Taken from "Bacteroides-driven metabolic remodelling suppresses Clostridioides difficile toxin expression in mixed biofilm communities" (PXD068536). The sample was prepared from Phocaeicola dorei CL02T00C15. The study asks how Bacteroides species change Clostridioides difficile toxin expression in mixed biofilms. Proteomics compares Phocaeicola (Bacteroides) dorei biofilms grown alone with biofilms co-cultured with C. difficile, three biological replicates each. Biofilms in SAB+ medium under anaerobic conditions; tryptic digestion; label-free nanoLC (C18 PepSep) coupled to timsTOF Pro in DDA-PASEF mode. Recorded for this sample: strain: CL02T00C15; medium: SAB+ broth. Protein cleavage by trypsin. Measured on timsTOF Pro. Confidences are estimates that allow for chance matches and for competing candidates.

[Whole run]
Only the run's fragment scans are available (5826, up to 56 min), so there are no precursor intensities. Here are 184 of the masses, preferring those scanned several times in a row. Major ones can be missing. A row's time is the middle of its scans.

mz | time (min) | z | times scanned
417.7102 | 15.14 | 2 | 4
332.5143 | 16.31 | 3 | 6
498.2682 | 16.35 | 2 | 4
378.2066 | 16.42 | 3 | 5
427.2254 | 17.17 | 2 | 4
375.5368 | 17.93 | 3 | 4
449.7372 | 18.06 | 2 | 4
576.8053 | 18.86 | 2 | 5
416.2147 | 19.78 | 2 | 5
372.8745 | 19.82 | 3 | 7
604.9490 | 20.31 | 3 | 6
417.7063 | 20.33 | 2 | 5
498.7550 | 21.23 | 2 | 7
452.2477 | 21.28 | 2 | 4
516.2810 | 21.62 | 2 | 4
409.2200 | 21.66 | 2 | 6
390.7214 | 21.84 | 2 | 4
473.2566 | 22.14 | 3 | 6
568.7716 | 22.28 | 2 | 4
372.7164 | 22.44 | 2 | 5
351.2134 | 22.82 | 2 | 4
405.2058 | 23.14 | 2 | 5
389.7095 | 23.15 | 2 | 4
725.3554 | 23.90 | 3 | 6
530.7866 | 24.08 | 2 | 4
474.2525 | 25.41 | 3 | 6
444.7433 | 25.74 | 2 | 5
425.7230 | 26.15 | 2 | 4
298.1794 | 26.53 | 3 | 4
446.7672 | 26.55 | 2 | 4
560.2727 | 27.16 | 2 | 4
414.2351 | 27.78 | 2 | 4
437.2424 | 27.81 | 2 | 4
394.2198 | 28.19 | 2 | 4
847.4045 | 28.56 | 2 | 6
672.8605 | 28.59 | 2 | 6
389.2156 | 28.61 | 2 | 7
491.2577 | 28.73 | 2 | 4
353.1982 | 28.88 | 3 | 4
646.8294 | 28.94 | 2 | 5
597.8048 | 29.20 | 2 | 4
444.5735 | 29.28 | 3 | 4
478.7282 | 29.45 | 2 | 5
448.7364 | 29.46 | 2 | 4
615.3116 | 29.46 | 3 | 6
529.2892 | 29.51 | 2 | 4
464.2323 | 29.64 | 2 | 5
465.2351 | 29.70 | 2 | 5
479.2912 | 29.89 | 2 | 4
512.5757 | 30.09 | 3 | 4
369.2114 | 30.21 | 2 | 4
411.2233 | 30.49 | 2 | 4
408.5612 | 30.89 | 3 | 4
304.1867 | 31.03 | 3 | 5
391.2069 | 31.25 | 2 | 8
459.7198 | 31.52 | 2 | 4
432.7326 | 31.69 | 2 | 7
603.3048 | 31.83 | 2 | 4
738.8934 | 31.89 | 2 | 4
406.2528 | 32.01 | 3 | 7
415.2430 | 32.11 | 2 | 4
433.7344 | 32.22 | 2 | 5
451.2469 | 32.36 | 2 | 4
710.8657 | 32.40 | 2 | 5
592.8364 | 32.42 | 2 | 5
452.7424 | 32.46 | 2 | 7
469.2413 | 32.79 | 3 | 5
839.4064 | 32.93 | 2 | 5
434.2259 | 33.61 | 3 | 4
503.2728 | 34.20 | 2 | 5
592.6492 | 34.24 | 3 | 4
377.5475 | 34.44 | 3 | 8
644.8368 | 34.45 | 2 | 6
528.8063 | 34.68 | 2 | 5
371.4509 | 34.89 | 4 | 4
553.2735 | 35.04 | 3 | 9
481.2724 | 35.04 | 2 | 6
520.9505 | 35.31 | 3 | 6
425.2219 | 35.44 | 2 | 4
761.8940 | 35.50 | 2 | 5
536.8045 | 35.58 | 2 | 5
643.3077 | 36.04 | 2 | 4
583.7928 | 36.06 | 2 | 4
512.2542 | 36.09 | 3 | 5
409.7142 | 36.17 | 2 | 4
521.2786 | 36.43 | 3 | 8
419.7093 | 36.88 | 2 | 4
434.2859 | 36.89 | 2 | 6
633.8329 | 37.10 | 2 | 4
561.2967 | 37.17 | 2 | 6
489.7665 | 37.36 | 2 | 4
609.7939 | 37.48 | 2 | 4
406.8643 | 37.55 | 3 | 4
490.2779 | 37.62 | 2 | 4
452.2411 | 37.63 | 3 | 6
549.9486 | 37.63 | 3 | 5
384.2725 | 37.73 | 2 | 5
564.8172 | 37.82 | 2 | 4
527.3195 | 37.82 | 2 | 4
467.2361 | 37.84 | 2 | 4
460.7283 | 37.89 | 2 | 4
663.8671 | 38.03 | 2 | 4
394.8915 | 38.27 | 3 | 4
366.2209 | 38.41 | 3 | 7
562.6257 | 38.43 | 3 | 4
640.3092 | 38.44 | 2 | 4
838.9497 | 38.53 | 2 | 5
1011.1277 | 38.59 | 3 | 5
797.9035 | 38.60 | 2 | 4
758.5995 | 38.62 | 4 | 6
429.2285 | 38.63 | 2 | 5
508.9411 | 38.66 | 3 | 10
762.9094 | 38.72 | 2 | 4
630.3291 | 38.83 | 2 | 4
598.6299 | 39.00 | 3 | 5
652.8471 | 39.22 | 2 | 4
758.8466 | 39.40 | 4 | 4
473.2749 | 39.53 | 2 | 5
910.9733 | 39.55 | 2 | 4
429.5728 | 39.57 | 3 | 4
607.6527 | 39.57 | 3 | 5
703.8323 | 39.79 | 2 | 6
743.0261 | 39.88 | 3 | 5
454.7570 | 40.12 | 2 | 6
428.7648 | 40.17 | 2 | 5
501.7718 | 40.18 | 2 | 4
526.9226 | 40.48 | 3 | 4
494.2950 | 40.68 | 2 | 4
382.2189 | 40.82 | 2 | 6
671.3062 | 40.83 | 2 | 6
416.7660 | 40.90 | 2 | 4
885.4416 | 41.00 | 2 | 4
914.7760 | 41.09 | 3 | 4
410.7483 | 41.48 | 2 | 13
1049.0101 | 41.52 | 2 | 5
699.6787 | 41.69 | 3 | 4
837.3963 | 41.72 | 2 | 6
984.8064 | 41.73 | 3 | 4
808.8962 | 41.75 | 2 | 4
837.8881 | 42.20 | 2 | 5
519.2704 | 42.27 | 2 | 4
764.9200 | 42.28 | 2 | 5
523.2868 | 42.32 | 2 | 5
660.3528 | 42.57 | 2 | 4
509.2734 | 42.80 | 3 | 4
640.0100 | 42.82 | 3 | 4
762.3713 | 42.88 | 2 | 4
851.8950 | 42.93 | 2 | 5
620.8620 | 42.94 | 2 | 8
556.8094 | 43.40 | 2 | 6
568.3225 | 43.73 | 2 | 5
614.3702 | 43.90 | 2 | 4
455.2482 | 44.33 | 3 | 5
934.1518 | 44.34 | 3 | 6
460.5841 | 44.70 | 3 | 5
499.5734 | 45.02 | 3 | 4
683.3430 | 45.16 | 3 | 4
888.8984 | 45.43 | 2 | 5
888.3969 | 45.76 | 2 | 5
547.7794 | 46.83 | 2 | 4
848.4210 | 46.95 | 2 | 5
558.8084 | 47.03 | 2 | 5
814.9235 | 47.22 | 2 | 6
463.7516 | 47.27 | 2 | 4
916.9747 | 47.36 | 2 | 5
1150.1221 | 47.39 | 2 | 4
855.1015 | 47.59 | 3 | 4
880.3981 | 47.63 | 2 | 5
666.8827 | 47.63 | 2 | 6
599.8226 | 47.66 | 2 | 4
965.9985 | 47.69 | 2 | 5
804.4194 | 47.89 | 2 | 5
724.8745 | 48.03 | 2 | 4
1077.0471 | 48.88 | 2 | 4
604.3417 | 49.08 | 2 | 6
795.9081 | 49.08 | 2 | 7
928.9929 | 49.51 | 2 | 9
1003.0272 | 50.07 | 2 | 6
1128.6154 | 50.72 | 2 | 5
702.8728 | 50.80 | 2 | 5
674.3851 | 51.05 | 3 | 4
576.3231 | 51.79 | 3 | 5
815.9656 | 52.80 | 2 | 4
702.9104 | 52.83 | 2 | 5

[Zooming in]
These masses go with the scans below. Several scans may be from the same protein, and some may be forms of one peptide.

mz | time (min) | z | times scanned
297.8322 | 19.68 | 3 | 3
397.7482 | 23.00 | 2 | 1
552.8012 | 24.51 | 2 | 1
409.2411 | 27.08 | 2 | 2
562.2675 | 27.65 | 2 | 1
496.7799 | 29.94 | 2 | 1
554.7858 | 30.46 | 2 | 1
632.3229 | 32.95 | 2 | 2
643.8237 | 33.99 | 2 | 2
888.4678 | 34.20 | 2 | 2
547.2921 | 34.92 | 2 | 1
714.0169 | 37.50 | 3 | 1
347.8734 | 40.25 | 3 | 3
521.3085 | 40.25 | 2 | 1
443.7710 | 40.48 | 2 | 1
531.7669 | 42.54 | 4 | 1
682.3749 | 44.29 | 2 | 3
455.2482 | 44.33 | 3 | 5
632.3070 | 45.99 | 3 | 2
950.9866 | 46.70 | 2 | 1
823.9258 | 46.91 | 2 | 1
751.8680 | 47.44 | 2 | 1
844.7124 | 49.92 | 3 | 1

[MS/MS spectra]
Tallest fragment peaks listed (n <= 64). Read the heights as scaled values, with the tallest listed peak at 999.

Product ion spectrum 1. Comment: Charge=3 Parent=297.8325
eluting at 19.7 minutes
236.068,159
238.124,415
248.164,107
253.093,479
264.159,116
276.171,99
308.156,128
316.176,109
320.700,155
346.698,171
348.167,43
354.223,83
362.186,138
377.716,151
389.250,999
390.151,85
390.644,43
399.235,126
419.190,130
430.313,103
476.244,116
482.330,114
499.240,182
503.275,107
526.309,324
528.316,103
Candidate: HDLHLTR, 0.99
Fragment ions:
- 389.250: y3
- 526.309: y4
- 377.716: y6++
- 253.093: b2
- 348.167: b3-H2O

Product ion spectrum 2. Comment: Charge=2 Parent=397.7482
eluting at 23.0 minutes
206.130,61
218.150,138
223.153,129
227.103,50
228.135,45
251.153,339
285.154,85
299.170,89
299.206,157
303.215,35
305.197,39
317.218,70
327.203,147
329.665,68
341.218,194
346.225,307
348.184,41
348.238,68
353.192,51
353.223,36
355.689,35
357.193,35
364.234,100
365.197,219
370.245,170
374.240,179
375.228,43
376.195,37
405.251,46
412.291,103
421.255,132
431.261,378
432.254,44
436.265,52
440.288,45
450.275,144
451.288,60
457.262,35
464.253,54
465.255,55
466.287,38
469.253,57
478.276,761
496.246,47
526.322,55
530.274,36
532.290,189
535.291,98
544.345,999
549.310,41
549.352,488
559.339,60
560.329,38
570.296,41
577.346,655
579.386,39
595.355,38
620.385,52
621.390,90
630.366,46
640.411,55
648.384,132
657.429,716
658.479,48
Candidate: HLLGGVAK, 0.99
Fragment ions:
- 218.150: y2
- 317.218: y3
- 374.240: y4
- 431.261: y5
- 544.345: y6
- 657.429: y7
- 251.153: b2
- 364.234: b3
- 421.255: b4
- 478.276: b5
- 577.346: b6
- 648.384: b7
- 299.206: y3-H2O
- 346.225: b3-H2O
- 559.339: b6-H2O
- 630.366: b7-H2O
- 223.153: a2
- 549.352: a6
- 620.385: a7
- 228.135: internal LGG
- 285.154: internal GGVA
- 327.203: internal LGGV
- 341.218: internal LLGG

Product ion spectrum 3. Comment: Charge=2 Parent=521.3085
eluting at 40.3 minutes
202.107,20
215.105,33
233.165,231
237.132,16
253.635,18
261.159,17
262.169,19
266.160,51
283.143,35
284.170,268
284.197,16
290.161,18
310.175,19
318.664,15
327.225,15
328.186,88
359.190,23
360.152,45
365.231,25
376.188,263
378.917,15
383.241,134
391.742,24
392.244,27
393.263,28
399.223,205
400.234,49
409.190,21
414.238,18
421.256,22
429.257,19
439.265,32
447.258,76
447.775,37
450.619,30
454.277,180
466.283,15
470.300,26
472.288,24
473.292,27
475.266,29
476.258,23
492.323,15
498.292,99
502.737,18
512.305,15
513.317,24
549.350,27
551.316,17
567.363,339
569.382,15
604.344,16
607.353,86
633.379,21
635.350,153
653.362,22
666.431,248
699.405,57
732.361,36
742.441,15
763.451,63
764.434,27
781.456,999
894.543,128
Candidate: FIDVLAVHK, 0.99
Fragment ions:
- 284.170: y2
- 383.241: y3
- 454.277: y4
- 567.363: y5
- 666.431: y6
- 781.456: y7
- 894.543: y8
- 447.775: y8++
- 261.159: b2
- 376.188: b3
- 266.160: y2-H2O
- 365.231: y3-H2O
- 763.451: y7-H2O
- 764.434: y7-NH3
- 439.265: y8-NH3++
- 233.165: a2
- 512.305: p-H2O++
- 215.105: internal DV
- 284.197: internal VLA
- 328.186: internal IDV
- 399.223: internal DVLA
- 421.256: internal LAVH

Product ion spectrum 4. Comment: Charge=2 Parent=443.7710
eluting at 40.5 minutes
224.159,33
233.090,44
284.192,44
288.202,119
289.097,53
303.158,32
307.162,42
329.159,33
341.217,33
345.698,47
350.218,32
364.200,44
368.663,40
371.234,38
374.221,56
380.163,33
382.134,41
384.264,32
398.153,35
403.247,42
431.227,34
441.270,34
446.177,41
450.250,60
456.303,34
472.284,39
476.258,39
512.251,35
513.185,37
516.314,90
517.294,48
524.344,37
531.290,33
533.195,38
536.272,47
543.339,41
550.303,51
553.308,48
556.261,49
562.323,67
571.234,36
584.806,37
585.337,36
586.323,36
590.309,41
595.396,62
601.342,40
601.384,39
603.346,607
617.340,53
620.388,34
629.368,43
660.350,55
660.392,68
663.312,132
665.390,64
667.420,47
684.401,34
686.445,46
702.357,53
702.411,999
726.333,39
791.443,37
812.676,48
Candidate: AIVSIDIR, 0.90
Fragment ions:
- 288.202: y2
- 516.314: y4
- 603.346: y5
- 702.411: y6
- 284.192: b3
- 371.234: b4
- 585.337: y5-H2O
- 586.323: y5-NH3
- 684.401: y6-H2O

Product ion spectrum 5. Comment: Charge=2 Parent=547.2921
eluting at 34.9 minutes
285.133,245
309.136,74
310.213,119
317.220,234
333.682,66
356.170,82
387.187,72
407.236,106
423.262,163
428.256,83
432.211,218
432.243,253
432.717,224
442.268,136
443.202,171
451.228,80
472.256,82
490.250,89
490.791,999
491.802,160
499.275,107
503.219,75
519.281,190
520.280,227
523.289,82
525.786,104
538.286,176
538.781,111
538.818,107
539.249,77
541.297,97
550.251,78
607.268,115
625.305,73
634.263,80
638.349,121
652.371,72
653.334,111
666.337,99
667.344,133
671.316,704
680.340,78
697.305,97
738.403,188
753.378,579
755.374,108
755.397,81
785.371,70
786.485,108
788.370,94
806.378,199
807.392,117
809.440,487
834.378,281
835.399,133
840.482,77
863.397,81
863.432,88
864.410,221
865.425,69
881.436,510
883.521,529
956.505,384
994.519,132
Candidate: HFASIDYIK, 0.99
Fragment ions:
- 423.262: y3
- 538.286: y4
- 738.403: y6
- 809.440: y7
- 956.505: y8
- 285.133: b2
- 356.170: b3
- 443.202: b4
- 671.316: b6
- 834.378: b7
- 520.280: y4-H2O
- 806.378: a7
- 538.781: p-NH3++
- 387.187: internal ASID

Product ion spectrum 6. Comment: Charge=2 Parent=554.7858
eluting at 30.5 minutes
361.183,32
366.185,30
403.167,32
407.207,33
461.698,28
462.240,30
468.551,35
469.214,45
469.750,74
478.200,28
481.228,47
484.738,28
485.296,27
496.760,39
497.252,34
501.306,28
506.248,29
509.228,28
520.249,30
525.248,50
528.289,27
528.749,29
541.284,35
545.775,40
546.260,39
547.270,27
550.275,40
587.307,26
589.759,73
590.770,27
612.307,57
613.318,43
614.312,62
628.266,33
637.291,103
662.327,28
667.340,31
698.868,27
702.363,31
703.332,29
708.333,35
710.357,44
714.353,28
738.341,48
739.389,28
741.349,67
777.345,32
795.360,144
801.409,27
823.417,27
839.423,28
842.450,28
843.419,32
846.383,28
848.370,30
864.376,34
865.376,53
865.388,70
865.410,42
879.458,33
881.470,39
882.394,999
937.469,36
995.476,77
Candidate: IISGTFEGER, 0.99
Fragment ions:
- 361.183: y3
- 637.291: y5
- 738.341: y6
- 795.360: y7
- 882.394: y8
- 995.476: y9
- 777.345: y7-H2O
- 864.376: y8-H2O
- 545.775: p-H2O++

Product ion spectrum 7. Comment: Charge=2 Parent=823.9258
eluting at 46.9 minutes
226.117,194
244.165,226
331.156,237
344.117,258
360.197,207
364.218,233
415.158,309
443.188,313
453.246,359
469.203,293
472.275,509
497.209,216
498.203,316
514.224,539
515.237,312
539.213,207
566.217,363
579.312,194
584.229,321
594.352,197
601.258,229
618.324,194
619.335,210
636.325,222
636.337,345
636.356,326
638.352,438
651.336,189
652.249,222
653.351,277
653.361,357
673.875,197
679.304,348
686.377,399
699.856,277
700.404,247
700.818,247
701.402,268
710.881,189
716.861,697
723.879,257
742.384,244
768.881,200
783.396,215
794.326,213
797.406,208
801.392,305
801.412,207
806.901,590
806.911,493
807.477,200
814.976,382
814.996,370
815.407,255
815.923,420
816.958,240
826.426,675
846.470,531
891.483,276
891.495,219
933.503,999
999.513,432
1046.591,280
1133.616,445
Candidate: VDNNASISFNIIDPK, 0.99
Fragment ions:
- 244.165: y2
- 472.275: y4
- 846.470: y7
- 933.503: y8
- 1046.591: y9
- 1133.616: y10
- 443.188: b4
- 514.224: b5
- 601.258: b6
- 651.336: y12-NH3++
- 584.229: b6-NH3
- 815.407: p-NH3++
- 344.117: internal DNN
- 415.158: internal DNNA

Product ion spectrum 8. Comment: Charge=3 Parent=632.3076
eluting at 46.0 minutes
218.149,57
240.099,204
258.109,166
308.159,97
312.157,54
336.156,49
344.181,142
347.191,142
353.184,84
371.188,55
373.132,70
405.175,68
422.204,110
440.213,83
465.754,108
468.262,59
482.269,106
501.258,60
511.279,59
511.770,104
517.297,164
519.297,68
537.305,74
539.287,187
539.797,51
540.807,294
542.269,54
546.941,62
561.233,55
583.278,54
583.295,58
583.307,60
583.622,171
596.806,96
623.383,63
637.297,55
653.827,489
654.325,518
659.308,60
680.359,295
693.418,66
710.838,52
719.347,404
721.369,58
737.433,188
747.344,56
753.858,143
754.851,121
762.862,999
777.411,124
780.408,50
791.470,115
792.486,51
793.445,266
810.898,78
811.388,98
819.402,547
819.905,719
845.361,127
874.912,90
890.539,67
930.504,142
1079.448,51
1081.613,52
Candidate: EQLSMNDFHLYAVEAK, 0.99
Fragment ions:
- 218.149: y2
- 347.191: y3
- 517.297: y5
- 680.359: y6
- 793.445: y7
- 930.504: y8
- 465.754: y8++
- 539.287: y9++
- 596.806: y10++
- 653.827: y11++
- 719.347: y12++
- 762.862: y13++
- 819.402: y14++
- 258.109: b2
- 371.188: b3
- 874.912: b15++
- 710.838: y12-NH3++
- 753.858: y13-H2O++
- 810.898: y14-NH3++
- 240.099: b2-H2O
- 353.184: b3-H2O
- 440.213: b4-H2O
- 654.325: y11++ isotope
- 819.905: y14++ isotope

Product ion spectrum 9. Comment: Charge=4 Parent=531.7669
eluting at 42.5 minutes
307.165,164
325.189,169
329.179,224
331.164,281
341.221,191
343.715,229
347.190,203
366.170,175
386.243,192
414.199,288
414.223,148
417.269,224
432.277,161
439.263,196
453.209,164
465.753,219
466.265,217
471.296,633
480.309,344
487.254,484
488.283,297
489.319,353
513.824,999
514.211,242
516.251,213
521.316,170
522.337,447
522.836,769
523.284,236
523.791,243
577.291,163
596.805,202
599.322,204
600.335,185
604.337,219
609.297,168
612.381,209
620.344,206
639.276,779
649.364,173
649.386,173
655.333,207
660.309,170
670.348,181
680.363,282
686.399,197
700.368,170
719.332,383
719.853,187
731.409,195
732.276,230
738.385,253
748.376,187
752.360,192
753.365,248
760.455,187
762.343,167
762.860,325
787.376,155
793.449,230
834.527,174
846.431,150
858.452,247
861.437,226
Relative to scan 8, this peptide measures about 229.14 Da heavier. Recurring here: that scan's y3, y6, y7, y8++, y10++, y12++ and y13++. Moved by the same mass: that scan's b2 to 487.254 (b4 here), b3 to 600.335 (b5 here).
Candidate: TKEQLSMNDFHLYAVEAK, 0.90
Fragment ions:
- 347.190: y3
- 680.363: y6
- 793.449: y7
- 465.753: y8++
- 596.805: y10++
- 719.332: y12++
- 762.860: y13++
- 487.254: b4
- 600.335: b5
- 329.179: y3-H2O
- 670.348: b6-NH3

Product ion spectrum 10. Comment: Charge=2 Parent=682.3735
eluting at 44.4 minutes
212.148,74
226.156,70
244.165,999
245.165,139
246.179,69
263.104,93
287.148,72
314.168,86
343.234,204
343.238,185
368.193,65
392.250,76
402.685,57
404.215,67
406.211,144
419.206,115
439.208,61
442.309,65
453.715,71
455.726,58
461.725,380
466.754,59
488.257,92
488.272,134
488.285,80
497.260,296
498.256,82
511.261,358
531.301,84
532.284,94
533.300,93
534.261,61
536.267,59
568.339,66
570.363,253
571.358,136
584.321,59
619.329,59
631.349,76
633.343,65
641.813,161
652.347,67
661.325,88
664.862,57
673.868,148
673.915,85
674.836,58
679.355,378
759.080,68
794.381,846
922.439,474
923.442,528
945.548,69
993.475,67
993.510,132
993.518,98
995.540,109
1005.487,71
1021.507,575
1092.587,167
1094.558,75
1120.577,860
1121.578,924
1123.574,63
Candidate: FRDIFDQVVPK, 0.99
Fragment ions:
- 244.165: y2
- 343.234: y3
- 442.309: y4
- 570.363: y5
- 945.548: y8
- 419.206: b3
- 532.284: b4
- 679.355: b5
- 794.381: b6
- 922.439: b7
- 461.725: b7++
- 1021.507: b8
- 511.261: b8++
- 1120.577: b9
- 226.156: y2-H2O
- 287.148: b2-NH3
- 993.518: a8
- 1092.587: a9
- 673.868: p-NH3++
- 263.104: internal FD
- 923.442: b7 isotope
- 1121.578: b9 isotope

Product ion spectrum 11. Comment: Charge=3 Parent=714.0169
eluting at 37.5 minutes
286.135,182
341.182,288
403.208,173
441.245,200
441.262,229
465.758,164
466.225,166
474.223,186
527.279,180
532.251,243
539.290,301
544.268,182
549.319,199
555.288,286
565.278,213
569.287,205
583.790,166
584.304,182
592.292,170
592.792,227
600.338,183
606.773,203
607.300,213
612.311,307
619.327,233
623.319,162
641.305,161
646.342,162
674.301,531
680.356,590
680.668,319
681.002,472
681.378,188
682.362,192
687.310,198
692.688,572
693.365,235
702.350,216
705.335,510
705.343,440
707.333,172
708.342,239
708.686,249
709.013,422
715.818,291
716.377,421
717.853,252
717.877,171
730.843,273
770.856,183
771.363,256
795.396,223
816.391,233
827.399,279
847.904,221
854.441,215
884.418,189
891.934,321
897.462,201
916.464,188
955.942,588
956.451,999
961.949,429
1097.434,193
Compared with scan 9, this peptide measures about 15.99 Da heavier. The peaks in common include scan 9's b5, y6 and y8++. Moved by the same mass, divided by the ion's charge: that scan's y13++ to 770.856.
Candidate: TKEQLSM(+15.99)NDFHLYAVEAK, 0.99
Fragment ions:
- 680.356: y6
- 465.758: y8++
- 539.290: y9++
- 770.856: y13++
- 827.399: y14++
- 955.942: y16++
- 600.338: b5
- 674.301: b11++
- 730.843: b12++
- 847.904: b14++
- 961.949: b16++
- 795.396: y14-CH4SO++
- 341.182: b3-H2O
- 816.391: b7-H2O
- 692.688: p-CH4SO+++
- 708.342: p-NH3+++
- 771.363: y13++ isotope
- 956.451: y16++ isotope

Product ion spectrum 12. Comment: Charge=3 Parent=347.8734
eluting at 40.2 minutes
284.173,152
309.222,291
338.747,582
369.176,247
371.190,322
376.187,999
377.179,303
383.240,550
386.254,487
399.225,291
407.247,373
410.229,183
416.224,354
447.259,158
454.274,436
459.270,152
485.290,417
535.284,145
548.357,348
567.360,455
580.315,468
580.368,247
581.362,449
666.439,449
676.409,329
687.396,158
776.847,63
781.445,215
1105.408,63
The same neutral mass as scan 3, in a different charge state and at about the same time. Recurring here: that scan's b3, y2, y3, y4, y5, y6 and y7.
Candidate: FIDVLAVHK, 0.99
Fragment ions:
- 284.173: y2
- 383.240: y3
- 454.274: y4
- 567.360: y5
- 666.439: y6
- 781.445: y7
- 376.187: b3
- 399.225: internal DVLA

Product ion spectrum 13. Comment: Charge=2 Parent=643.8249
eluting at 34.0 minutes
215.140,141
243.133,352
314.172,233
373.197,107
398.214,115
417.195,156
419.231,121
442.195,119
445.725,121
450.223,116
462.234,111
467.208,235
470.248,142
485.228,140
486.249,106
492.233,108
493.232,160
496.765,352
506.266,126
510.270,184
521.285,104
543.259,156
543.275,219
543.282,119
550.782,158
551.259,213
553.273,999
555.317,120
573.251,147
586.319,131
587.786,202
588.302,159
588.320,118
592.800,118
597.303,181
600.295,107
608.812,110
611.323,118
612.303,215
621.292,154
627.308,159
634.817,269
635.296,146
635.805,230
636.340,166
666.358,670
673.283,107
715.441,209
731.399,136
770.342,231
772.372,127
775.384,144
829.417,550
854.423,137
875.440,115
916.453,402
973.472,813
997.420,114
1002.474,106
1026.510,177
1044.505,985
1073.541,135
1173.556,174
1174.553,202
Candidate: IEAGSYIYNTR, 0.99
Fragment ions:
- 553.273: y4
- 666.358: y5
- 829.417: y6
- 916.453: y7
- 973.472: y8
- 1044.505: y9
- 1173.556: y10
- 243.133: b2
- 314.172: b3
- 621.292: b6
- 450.223: y7-NH3++
- 1026.510: y9-H2O
- 215.140: a2
- 634.817: p-H2O++
- 1174.553: y10 isotope

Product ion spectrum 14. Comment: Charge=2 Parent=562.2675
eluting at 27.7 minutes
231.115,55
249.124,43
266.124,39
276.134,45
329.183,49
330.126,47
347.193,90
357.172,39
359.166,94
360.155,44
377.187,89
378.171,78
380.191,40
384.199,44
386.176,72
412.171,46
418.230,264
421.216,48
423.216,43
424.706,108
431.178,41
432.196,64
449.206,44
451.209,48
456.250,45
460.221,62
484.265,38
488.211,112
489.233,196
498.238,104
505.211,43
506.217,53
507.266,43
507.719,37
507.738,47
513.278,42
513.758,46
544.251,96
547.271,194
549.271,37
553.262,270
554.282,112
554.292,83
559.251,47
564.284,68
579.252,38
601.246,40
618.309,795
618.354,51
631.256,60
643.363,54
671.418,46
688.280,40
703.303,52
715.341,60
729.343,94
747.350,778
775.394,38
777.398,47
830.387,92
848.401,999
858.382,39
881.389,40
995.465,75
Candidate: GAFTEAEAEAK, 0.99
Fragment ions:
- 347.193: y3
- 418.230: y4
- 547.271: y5
- 618.309: y6
- 747.350: y7
- 848.401: y8
- 424.706: y8++
- 995.465: y9
- 498.238: y9++
- 276.134: b3
- 377.187: b4
- 506.217: b5
- 329.183: y3-H2O
- 729.343: y7-H2O
- 830.387: y8-H2O
- 489.233: y9-H2O++
- 359.166: b4-H2O
- 488.211: b5-H2O
- 559.251: b6-H2O
- 553.262: p-H2O++
- 249.124: internal FT
- 431.178: internal TEAE
- 449.206: internal AFTE

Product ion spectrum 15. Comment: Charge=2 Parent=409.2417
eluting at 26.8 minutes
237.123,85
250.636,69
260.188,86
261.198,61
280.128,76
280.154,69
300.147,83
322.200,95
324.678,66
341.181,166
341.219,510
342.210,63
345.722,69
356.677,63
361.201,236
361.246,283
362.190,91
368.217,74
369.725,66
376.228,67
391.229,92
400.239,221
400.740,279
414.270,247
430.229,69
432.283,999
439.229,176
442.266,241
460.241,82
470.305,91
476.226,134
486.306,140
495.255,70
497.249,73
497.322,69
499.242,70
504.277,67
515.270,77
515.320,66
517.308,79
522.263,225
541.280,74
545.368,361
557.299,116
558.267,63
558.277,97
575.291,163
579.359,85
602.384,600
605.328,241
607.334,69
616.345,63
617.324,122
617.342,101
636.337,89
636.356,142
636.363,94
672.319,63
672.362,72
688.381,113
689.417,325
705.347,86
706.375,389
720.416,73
Candidate: QSGLATLK, 0.99
Fragment ions:
- 361.246: y3
- 432.283: y4
- 545.368: y5
- 602.384: y6
- 689.417: y7
- 414.270: y4-H2O
- 439.229: b5-H2O
- 400.239: p-H2O++

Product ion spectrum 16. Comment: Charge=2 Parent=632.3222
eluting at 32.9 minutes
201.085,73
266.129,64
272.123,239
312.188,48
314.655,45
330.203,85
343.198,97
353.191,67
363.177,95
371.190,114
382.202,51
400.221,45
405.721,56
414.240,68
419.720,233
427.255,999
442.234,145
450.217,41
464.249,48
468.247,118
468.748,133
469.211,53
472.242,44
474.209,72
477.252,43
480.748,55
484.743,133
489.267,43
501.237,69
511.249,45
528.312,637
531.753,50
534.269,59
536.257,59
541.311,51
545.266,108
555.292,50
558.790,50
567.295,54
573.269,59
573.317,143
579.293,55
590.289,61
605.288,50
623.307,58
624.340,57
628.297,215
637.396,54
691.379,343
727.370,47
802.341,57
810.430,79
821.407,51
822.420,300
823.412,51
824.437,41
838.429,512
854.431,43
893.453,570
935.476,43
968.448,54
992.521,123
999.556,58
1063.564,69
Candidate: AEAVAMYPGVQK, 0.99
Fragment ions:
- 528.312: y5
- 691.379: y6
- 822.420: y7
- 893.453: y8
- 992.521: y9
- 1063.564: y10
- 201.085: b2
- 272.123: b3
- 371.190: b4
- 442.234: b5
- 573.269: b6
- 414.240: y4-NH3
- 343.198: a4
- 623.307: p-H2O++

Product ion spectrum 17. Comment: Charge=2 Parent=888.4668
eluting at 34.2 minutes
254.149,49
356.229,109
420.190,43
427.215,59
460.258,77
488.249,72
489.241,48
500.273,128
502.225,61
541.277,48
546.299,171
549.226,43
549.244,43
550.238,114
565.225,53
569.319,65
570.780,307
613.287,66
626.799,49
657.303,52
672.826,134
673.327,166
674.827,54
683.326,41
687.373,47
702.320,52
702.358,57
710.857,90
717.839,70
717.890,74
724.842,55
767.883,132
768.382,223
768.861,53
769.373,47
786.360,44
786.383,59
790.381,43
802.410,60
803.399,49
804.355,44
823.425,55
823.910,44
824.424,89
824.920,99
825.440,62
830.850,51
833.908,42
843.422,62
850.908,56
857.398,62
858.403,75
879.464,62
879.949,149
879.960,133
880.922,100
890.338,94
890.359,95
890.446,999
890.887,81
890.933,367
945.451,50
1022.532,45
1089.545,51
Candidate: no peptide assigned

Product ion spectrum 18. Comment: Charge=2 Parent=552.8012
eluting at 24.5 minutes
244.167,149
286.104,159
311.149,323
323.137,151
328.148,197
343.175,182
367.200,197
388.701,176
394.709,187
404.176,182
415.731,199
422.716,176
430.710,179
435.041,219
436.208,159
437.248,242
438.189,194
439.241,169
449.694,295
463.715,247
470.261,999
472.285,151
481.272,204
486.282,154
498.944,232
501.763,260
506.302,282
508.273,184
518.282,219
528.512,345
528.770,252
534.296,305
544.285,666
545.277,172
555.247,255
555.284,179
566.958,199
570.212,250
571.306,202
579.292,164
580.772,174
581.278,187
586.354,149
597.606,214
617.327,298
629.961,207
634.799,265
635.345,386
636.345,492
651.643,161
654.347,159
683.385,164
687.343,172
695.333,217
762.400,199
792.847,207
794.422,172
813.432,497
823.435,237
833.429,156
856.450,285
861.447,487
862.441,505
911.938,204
Candidate: KYEITPEPK, 0.95
Fragment ions:
- 244.167: y2
- 470.261: y4
- 571.306: y5
- 813.432: y7
- 534.296: b4
- 635.345: b5
- 861.447: b7
- 404.176: b3-NH3
- 617.327: b5-H2O
- 422.716: b7-NH3++
- 506.302: a4
- 544.285: p-NH3++

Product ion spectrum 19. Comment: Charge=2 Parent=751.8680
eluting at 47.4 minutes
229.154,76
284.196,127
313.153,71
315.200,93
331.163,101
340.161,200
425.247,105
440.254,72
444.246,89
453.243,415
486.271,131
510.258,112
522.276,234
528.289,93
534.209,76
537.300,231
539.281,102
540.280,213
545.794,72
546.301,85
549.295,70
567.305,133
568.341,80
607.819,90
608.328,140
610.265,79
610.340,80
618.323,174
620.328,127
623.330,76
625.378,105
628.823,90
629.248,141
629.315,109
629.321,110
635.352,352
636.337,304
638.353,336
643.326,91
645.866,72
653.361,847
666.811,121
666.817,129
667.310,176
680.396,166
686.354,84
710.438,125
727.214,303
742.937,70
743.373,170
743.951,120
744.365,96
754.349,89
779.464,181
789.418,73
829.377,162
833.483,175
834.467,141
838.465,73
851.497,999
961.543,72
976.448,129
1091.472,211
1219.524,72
Candidate: AVIQDFN(+0.98)GFSFEK, 0.80
Fragment ions:
- 510.258: y4
- 829.377: y7
- 976.448: y8
- 1091.472: y9
- 1219.524: y10
- 610.265: y10++
- 666.811: y11++
- 284.196: b3
- 667.310: y11++ isotope

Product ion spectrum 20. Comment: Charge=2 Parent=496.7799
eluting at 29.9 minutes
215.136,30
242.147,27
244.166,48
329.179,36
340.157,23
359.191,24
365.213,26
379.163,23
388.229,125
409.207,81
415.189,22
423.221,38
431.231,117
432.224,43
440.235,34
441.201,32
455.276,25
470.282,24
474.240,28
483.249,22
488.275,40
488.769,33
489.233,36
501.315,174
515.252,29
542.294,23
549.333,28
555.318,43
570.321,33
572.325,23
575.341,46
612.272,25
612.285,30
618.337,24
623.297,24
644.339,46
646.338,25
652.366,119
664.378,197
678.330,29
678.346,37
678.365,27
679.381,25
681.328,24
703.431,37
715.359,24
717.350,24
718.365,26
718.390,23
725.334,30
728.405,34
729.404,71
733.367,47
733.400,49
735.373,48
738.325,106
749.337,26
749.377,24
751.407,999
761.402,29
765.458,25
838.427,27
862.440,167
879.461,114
Candidate: LQSYIVNR, 0.99
Fragment ions:
- 388.229: y3
- 501.315: y4
- 664.378: y5
- 751.407: y6
- 879.461: y7
- 440.235: y7++
- 242.147: b2
- 329.179: b3
- 733.400: y6-H2O
- 862.440: y7-NH3
- 431.231: y7-H2O++
- 474.240: b4-H2O

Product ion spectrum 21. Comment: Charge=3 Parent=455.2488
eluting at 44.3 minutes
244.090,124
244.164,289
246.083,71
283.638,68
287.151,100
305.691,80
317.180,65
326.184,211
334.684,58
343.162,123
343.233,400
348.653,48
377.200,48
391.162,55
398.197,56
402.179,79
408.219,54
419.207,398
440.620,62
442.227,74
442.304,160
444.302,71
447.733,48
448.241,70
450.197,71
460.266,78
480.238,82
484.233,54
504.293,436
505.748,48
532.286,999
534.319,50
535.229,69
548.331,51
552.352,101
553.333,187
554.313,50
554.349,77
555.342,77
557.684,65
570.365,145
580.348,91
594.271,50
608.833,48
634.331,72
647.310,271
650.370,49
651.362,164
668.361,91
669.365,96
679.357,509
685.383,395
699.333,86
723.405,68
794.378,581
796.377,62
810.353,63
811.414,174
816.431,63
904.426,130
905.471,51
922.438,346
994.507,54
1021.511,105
The same neutral mass as scan 10, in a different charge state and at about the same time. The peaks in common include that scan's b5, b6, b7, b8, y2, y3, y4 and y5.
Candidate: FRDIFDQVVPK, 0.99
Fragment ions:
- 244.164: y2
- 343.233: y3
- 442.304: y4
- 570.365: y5
- 685.383: y6
- 608.833: y10++
- 419.207: b3
- 532.286: b4
- 679.357: b5
- 794.378: b6
- 922.438: b7
- 1021.511: b8
- 553.333: y5-NH3
- 668.361: y6-NH3
- 334.684: y6-NH3++
- 408.219: y7-NH3++
- 287.151: b2-NH3
- 402.179: b3-NH3
- 904.426: b7-H2O
- 504.293: a4
- 651.362: a5
- 244.090: internal DQ
- 343.162: internal DQV
- 391.162: internal FDQ
- 442.227: internal DQVV

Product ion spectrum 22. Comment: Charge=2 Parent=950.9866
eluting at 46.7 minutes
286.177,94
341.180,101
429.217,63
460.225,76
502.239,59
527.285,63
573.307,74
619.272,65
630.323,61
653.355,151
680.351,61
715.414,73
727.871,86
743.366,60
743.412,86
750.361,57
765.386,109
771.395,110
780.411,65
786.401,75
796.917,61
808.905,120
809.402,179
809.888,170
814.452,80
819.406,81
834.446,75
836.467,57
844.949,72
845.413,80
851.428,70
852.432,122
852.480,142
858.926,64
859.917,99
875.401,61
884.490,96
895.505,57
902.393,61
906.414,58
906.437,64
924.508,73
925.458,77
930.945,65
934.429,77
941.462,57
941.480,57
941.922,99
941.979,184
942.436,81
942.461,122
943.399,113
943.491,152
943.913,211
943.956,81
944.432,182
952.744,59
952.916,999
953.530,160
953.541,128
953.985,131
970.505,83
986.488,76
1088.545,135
Candidate: AGMTVIGLATTNPEEQIR, 0.90
Fragment ions:
- 771.395: y6
- 986.488: y8
- 460.225: b5
- 573.307: b6
- 630.323: b7
- 743.412: b8
- 814.452: b9
- 527.285: y4-H2O
- 715.414: a8
- 941.979: p-H2O++

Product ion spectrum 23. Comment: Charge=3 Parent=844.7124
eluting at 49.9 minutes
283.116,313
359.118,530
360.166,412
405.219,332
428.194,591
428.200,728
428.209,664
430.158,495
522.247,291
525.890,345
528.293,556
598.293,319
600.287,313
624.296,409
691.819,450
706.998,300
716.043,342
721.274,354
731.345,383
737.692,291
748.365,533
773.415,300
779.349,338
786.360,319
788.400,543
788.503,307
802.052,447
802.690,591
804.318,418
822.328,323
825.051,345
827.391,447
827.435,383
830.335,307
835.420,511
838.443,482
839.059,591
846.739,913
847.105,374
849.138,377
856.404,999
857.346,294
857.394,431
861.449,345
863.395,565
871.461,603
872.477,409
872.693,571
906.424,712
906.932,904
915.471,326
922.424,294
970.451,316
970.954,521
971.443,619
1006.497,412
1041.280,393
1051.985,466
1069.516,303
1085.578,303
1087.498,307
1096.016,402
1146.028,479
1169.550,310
Candidate: GADDAYQTGSALISFHM(+15.99)PFNDMK, 0.70 or GADDAYQTGSALISFHMPFNDM(+15.99)K, 0.20
Fragment ions under the best match:
- 691.819: y11++
- 748.365: y12++
- 827.391: y14++
- 906.424: y16++
- 970.451: y17++
- 1051.985: y18++
- 1087.498: y19++
- 359.118: b4
- 430.158: b5
- 721.274: b7
- 822.328: b8
- 971.443: y8-CH4SO
- 804.318: b8-H2O
- 906.932: y16++ isotope
- 970.954: y17++ isotope

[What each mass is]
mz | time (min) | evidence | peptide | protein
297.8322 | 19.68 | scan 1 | HDLHLTR | fusA
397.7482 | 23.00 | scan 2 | HLLGGVAK | rpsP
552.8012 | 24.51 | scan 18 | KYEITPEPK | beta-N-acetylhexosaminidase (A0A5M5ZZX5)
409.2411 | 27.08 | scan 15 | QSGLATLK | rpsP
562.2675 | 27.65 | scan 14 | GAFTEAEAEAK | rpsP
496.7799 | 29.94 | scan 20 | LQSYIVNR | beta-N-acetylhexosaminidase (A0A5M5ZZX5)
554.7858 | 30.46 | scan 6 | IISGTFEGER | Uncharacterized protein (A0A076IMU6)
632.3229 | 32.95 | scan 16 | AEAVAMYPGVQK | rpsT
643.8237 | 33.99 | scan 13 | IEAGSYIYNTR | fusA
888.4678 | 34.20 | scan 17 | unlabelled | -
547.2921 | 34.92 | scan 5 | HFASIDYIK | beta-N-acetylhexosaminidase (A0A5M5ZZX5)
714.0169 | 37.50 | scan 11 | TKEQLSM(+15.99)NDFHLYAVEAK | NigD-like C-terminal beta sandwich domain-containing protein (A0A076IR86)
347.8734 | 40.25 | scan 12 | FIDVLAVHK | beta-N-acetylhexosaminidase (A0A5M5ZZX5)
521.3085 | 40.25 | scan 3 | FIDVLAVHK | beta-N-acetylhexosaminidase (A0A5M5ZZX5)
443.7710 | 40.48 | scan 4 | AIVSIDIR | Uncharacterized protein (A0A076IMU6)
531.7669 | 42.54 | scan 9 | TKEQLSMNDFHLYAVEAK | NigD-like C-terminal beta sandwich domain-containing protein (A0A076IR86)
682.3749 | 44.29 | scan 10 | FRDIFDQVVPK | NigD-like C-terminal beta sandwich domain-containing protein (A0A076IR86)
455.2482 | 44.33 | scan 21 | FRDIFDQVVPK | NigD-like C-terminal beta sandwich domain-containing protein (A0A076IR86)
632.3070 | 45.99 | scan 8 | EQLSMNDFHLYAVEAK | NigD-like C-terminal beta sandwich domain-containing protein (A0A076IR86)
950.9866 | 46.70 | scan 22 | AGMTVIGLATTNPEEQIR | Phosphatase (A0A076J8V9)
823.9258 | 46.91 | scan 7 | VDNNASISFNIIDPK | Uncharacterized protein (A0A076IMU6)
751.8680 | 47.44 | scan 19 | AVIQDFN(+0.98)GFSFEK (uncertain) | Phosphatase (A0A076J8V9), if the peptide is right
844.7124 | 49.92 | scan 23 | GADDAYQTGSALISFHM(+15.99)PFNDMK (site uncertain) | NigD-like C-terminal beta sandwich domain-containing protein (A0A076IR86)

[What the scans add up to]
- Scans 1 and 13: 2 peptides of Elongation factor G (fusA, A0A076IXG3). These scans cover residues 4-10 and 339-349 of its 705 residues.
- Scans 2, 14 and 15: 3 peptides of Small ribosomal subunit protein bS16 (rpsP, A0A5C6KMR1). These scans cover residues 84-102 and 111-118 of its 183 residues.
- Scans 3, 5, 12, 18 and 20: 4 peptides of beta-N-acetylhexosaminidase (F2Y61_03740, A0A5M5ZZX5). These scans cover residues 174-182, 184-192, 381-388 and 638-646 of its 807 residues.
- Scans 4, 6 and 7: 3 peptides of Uncharacterized protein (CE91St7_15300, A0A076IMU6). These scans cover residues 73-95 and 146-155 of its 165 residues.
- Scans 8, 9, 10, 11, 21 and 23: 4 peptides of NigD-like C-terminal beta sandwich domain-containing protein (CE91St7_28160, A0A076IR86). These scans cover residues 155-172 and 185-218 of its 251 residues.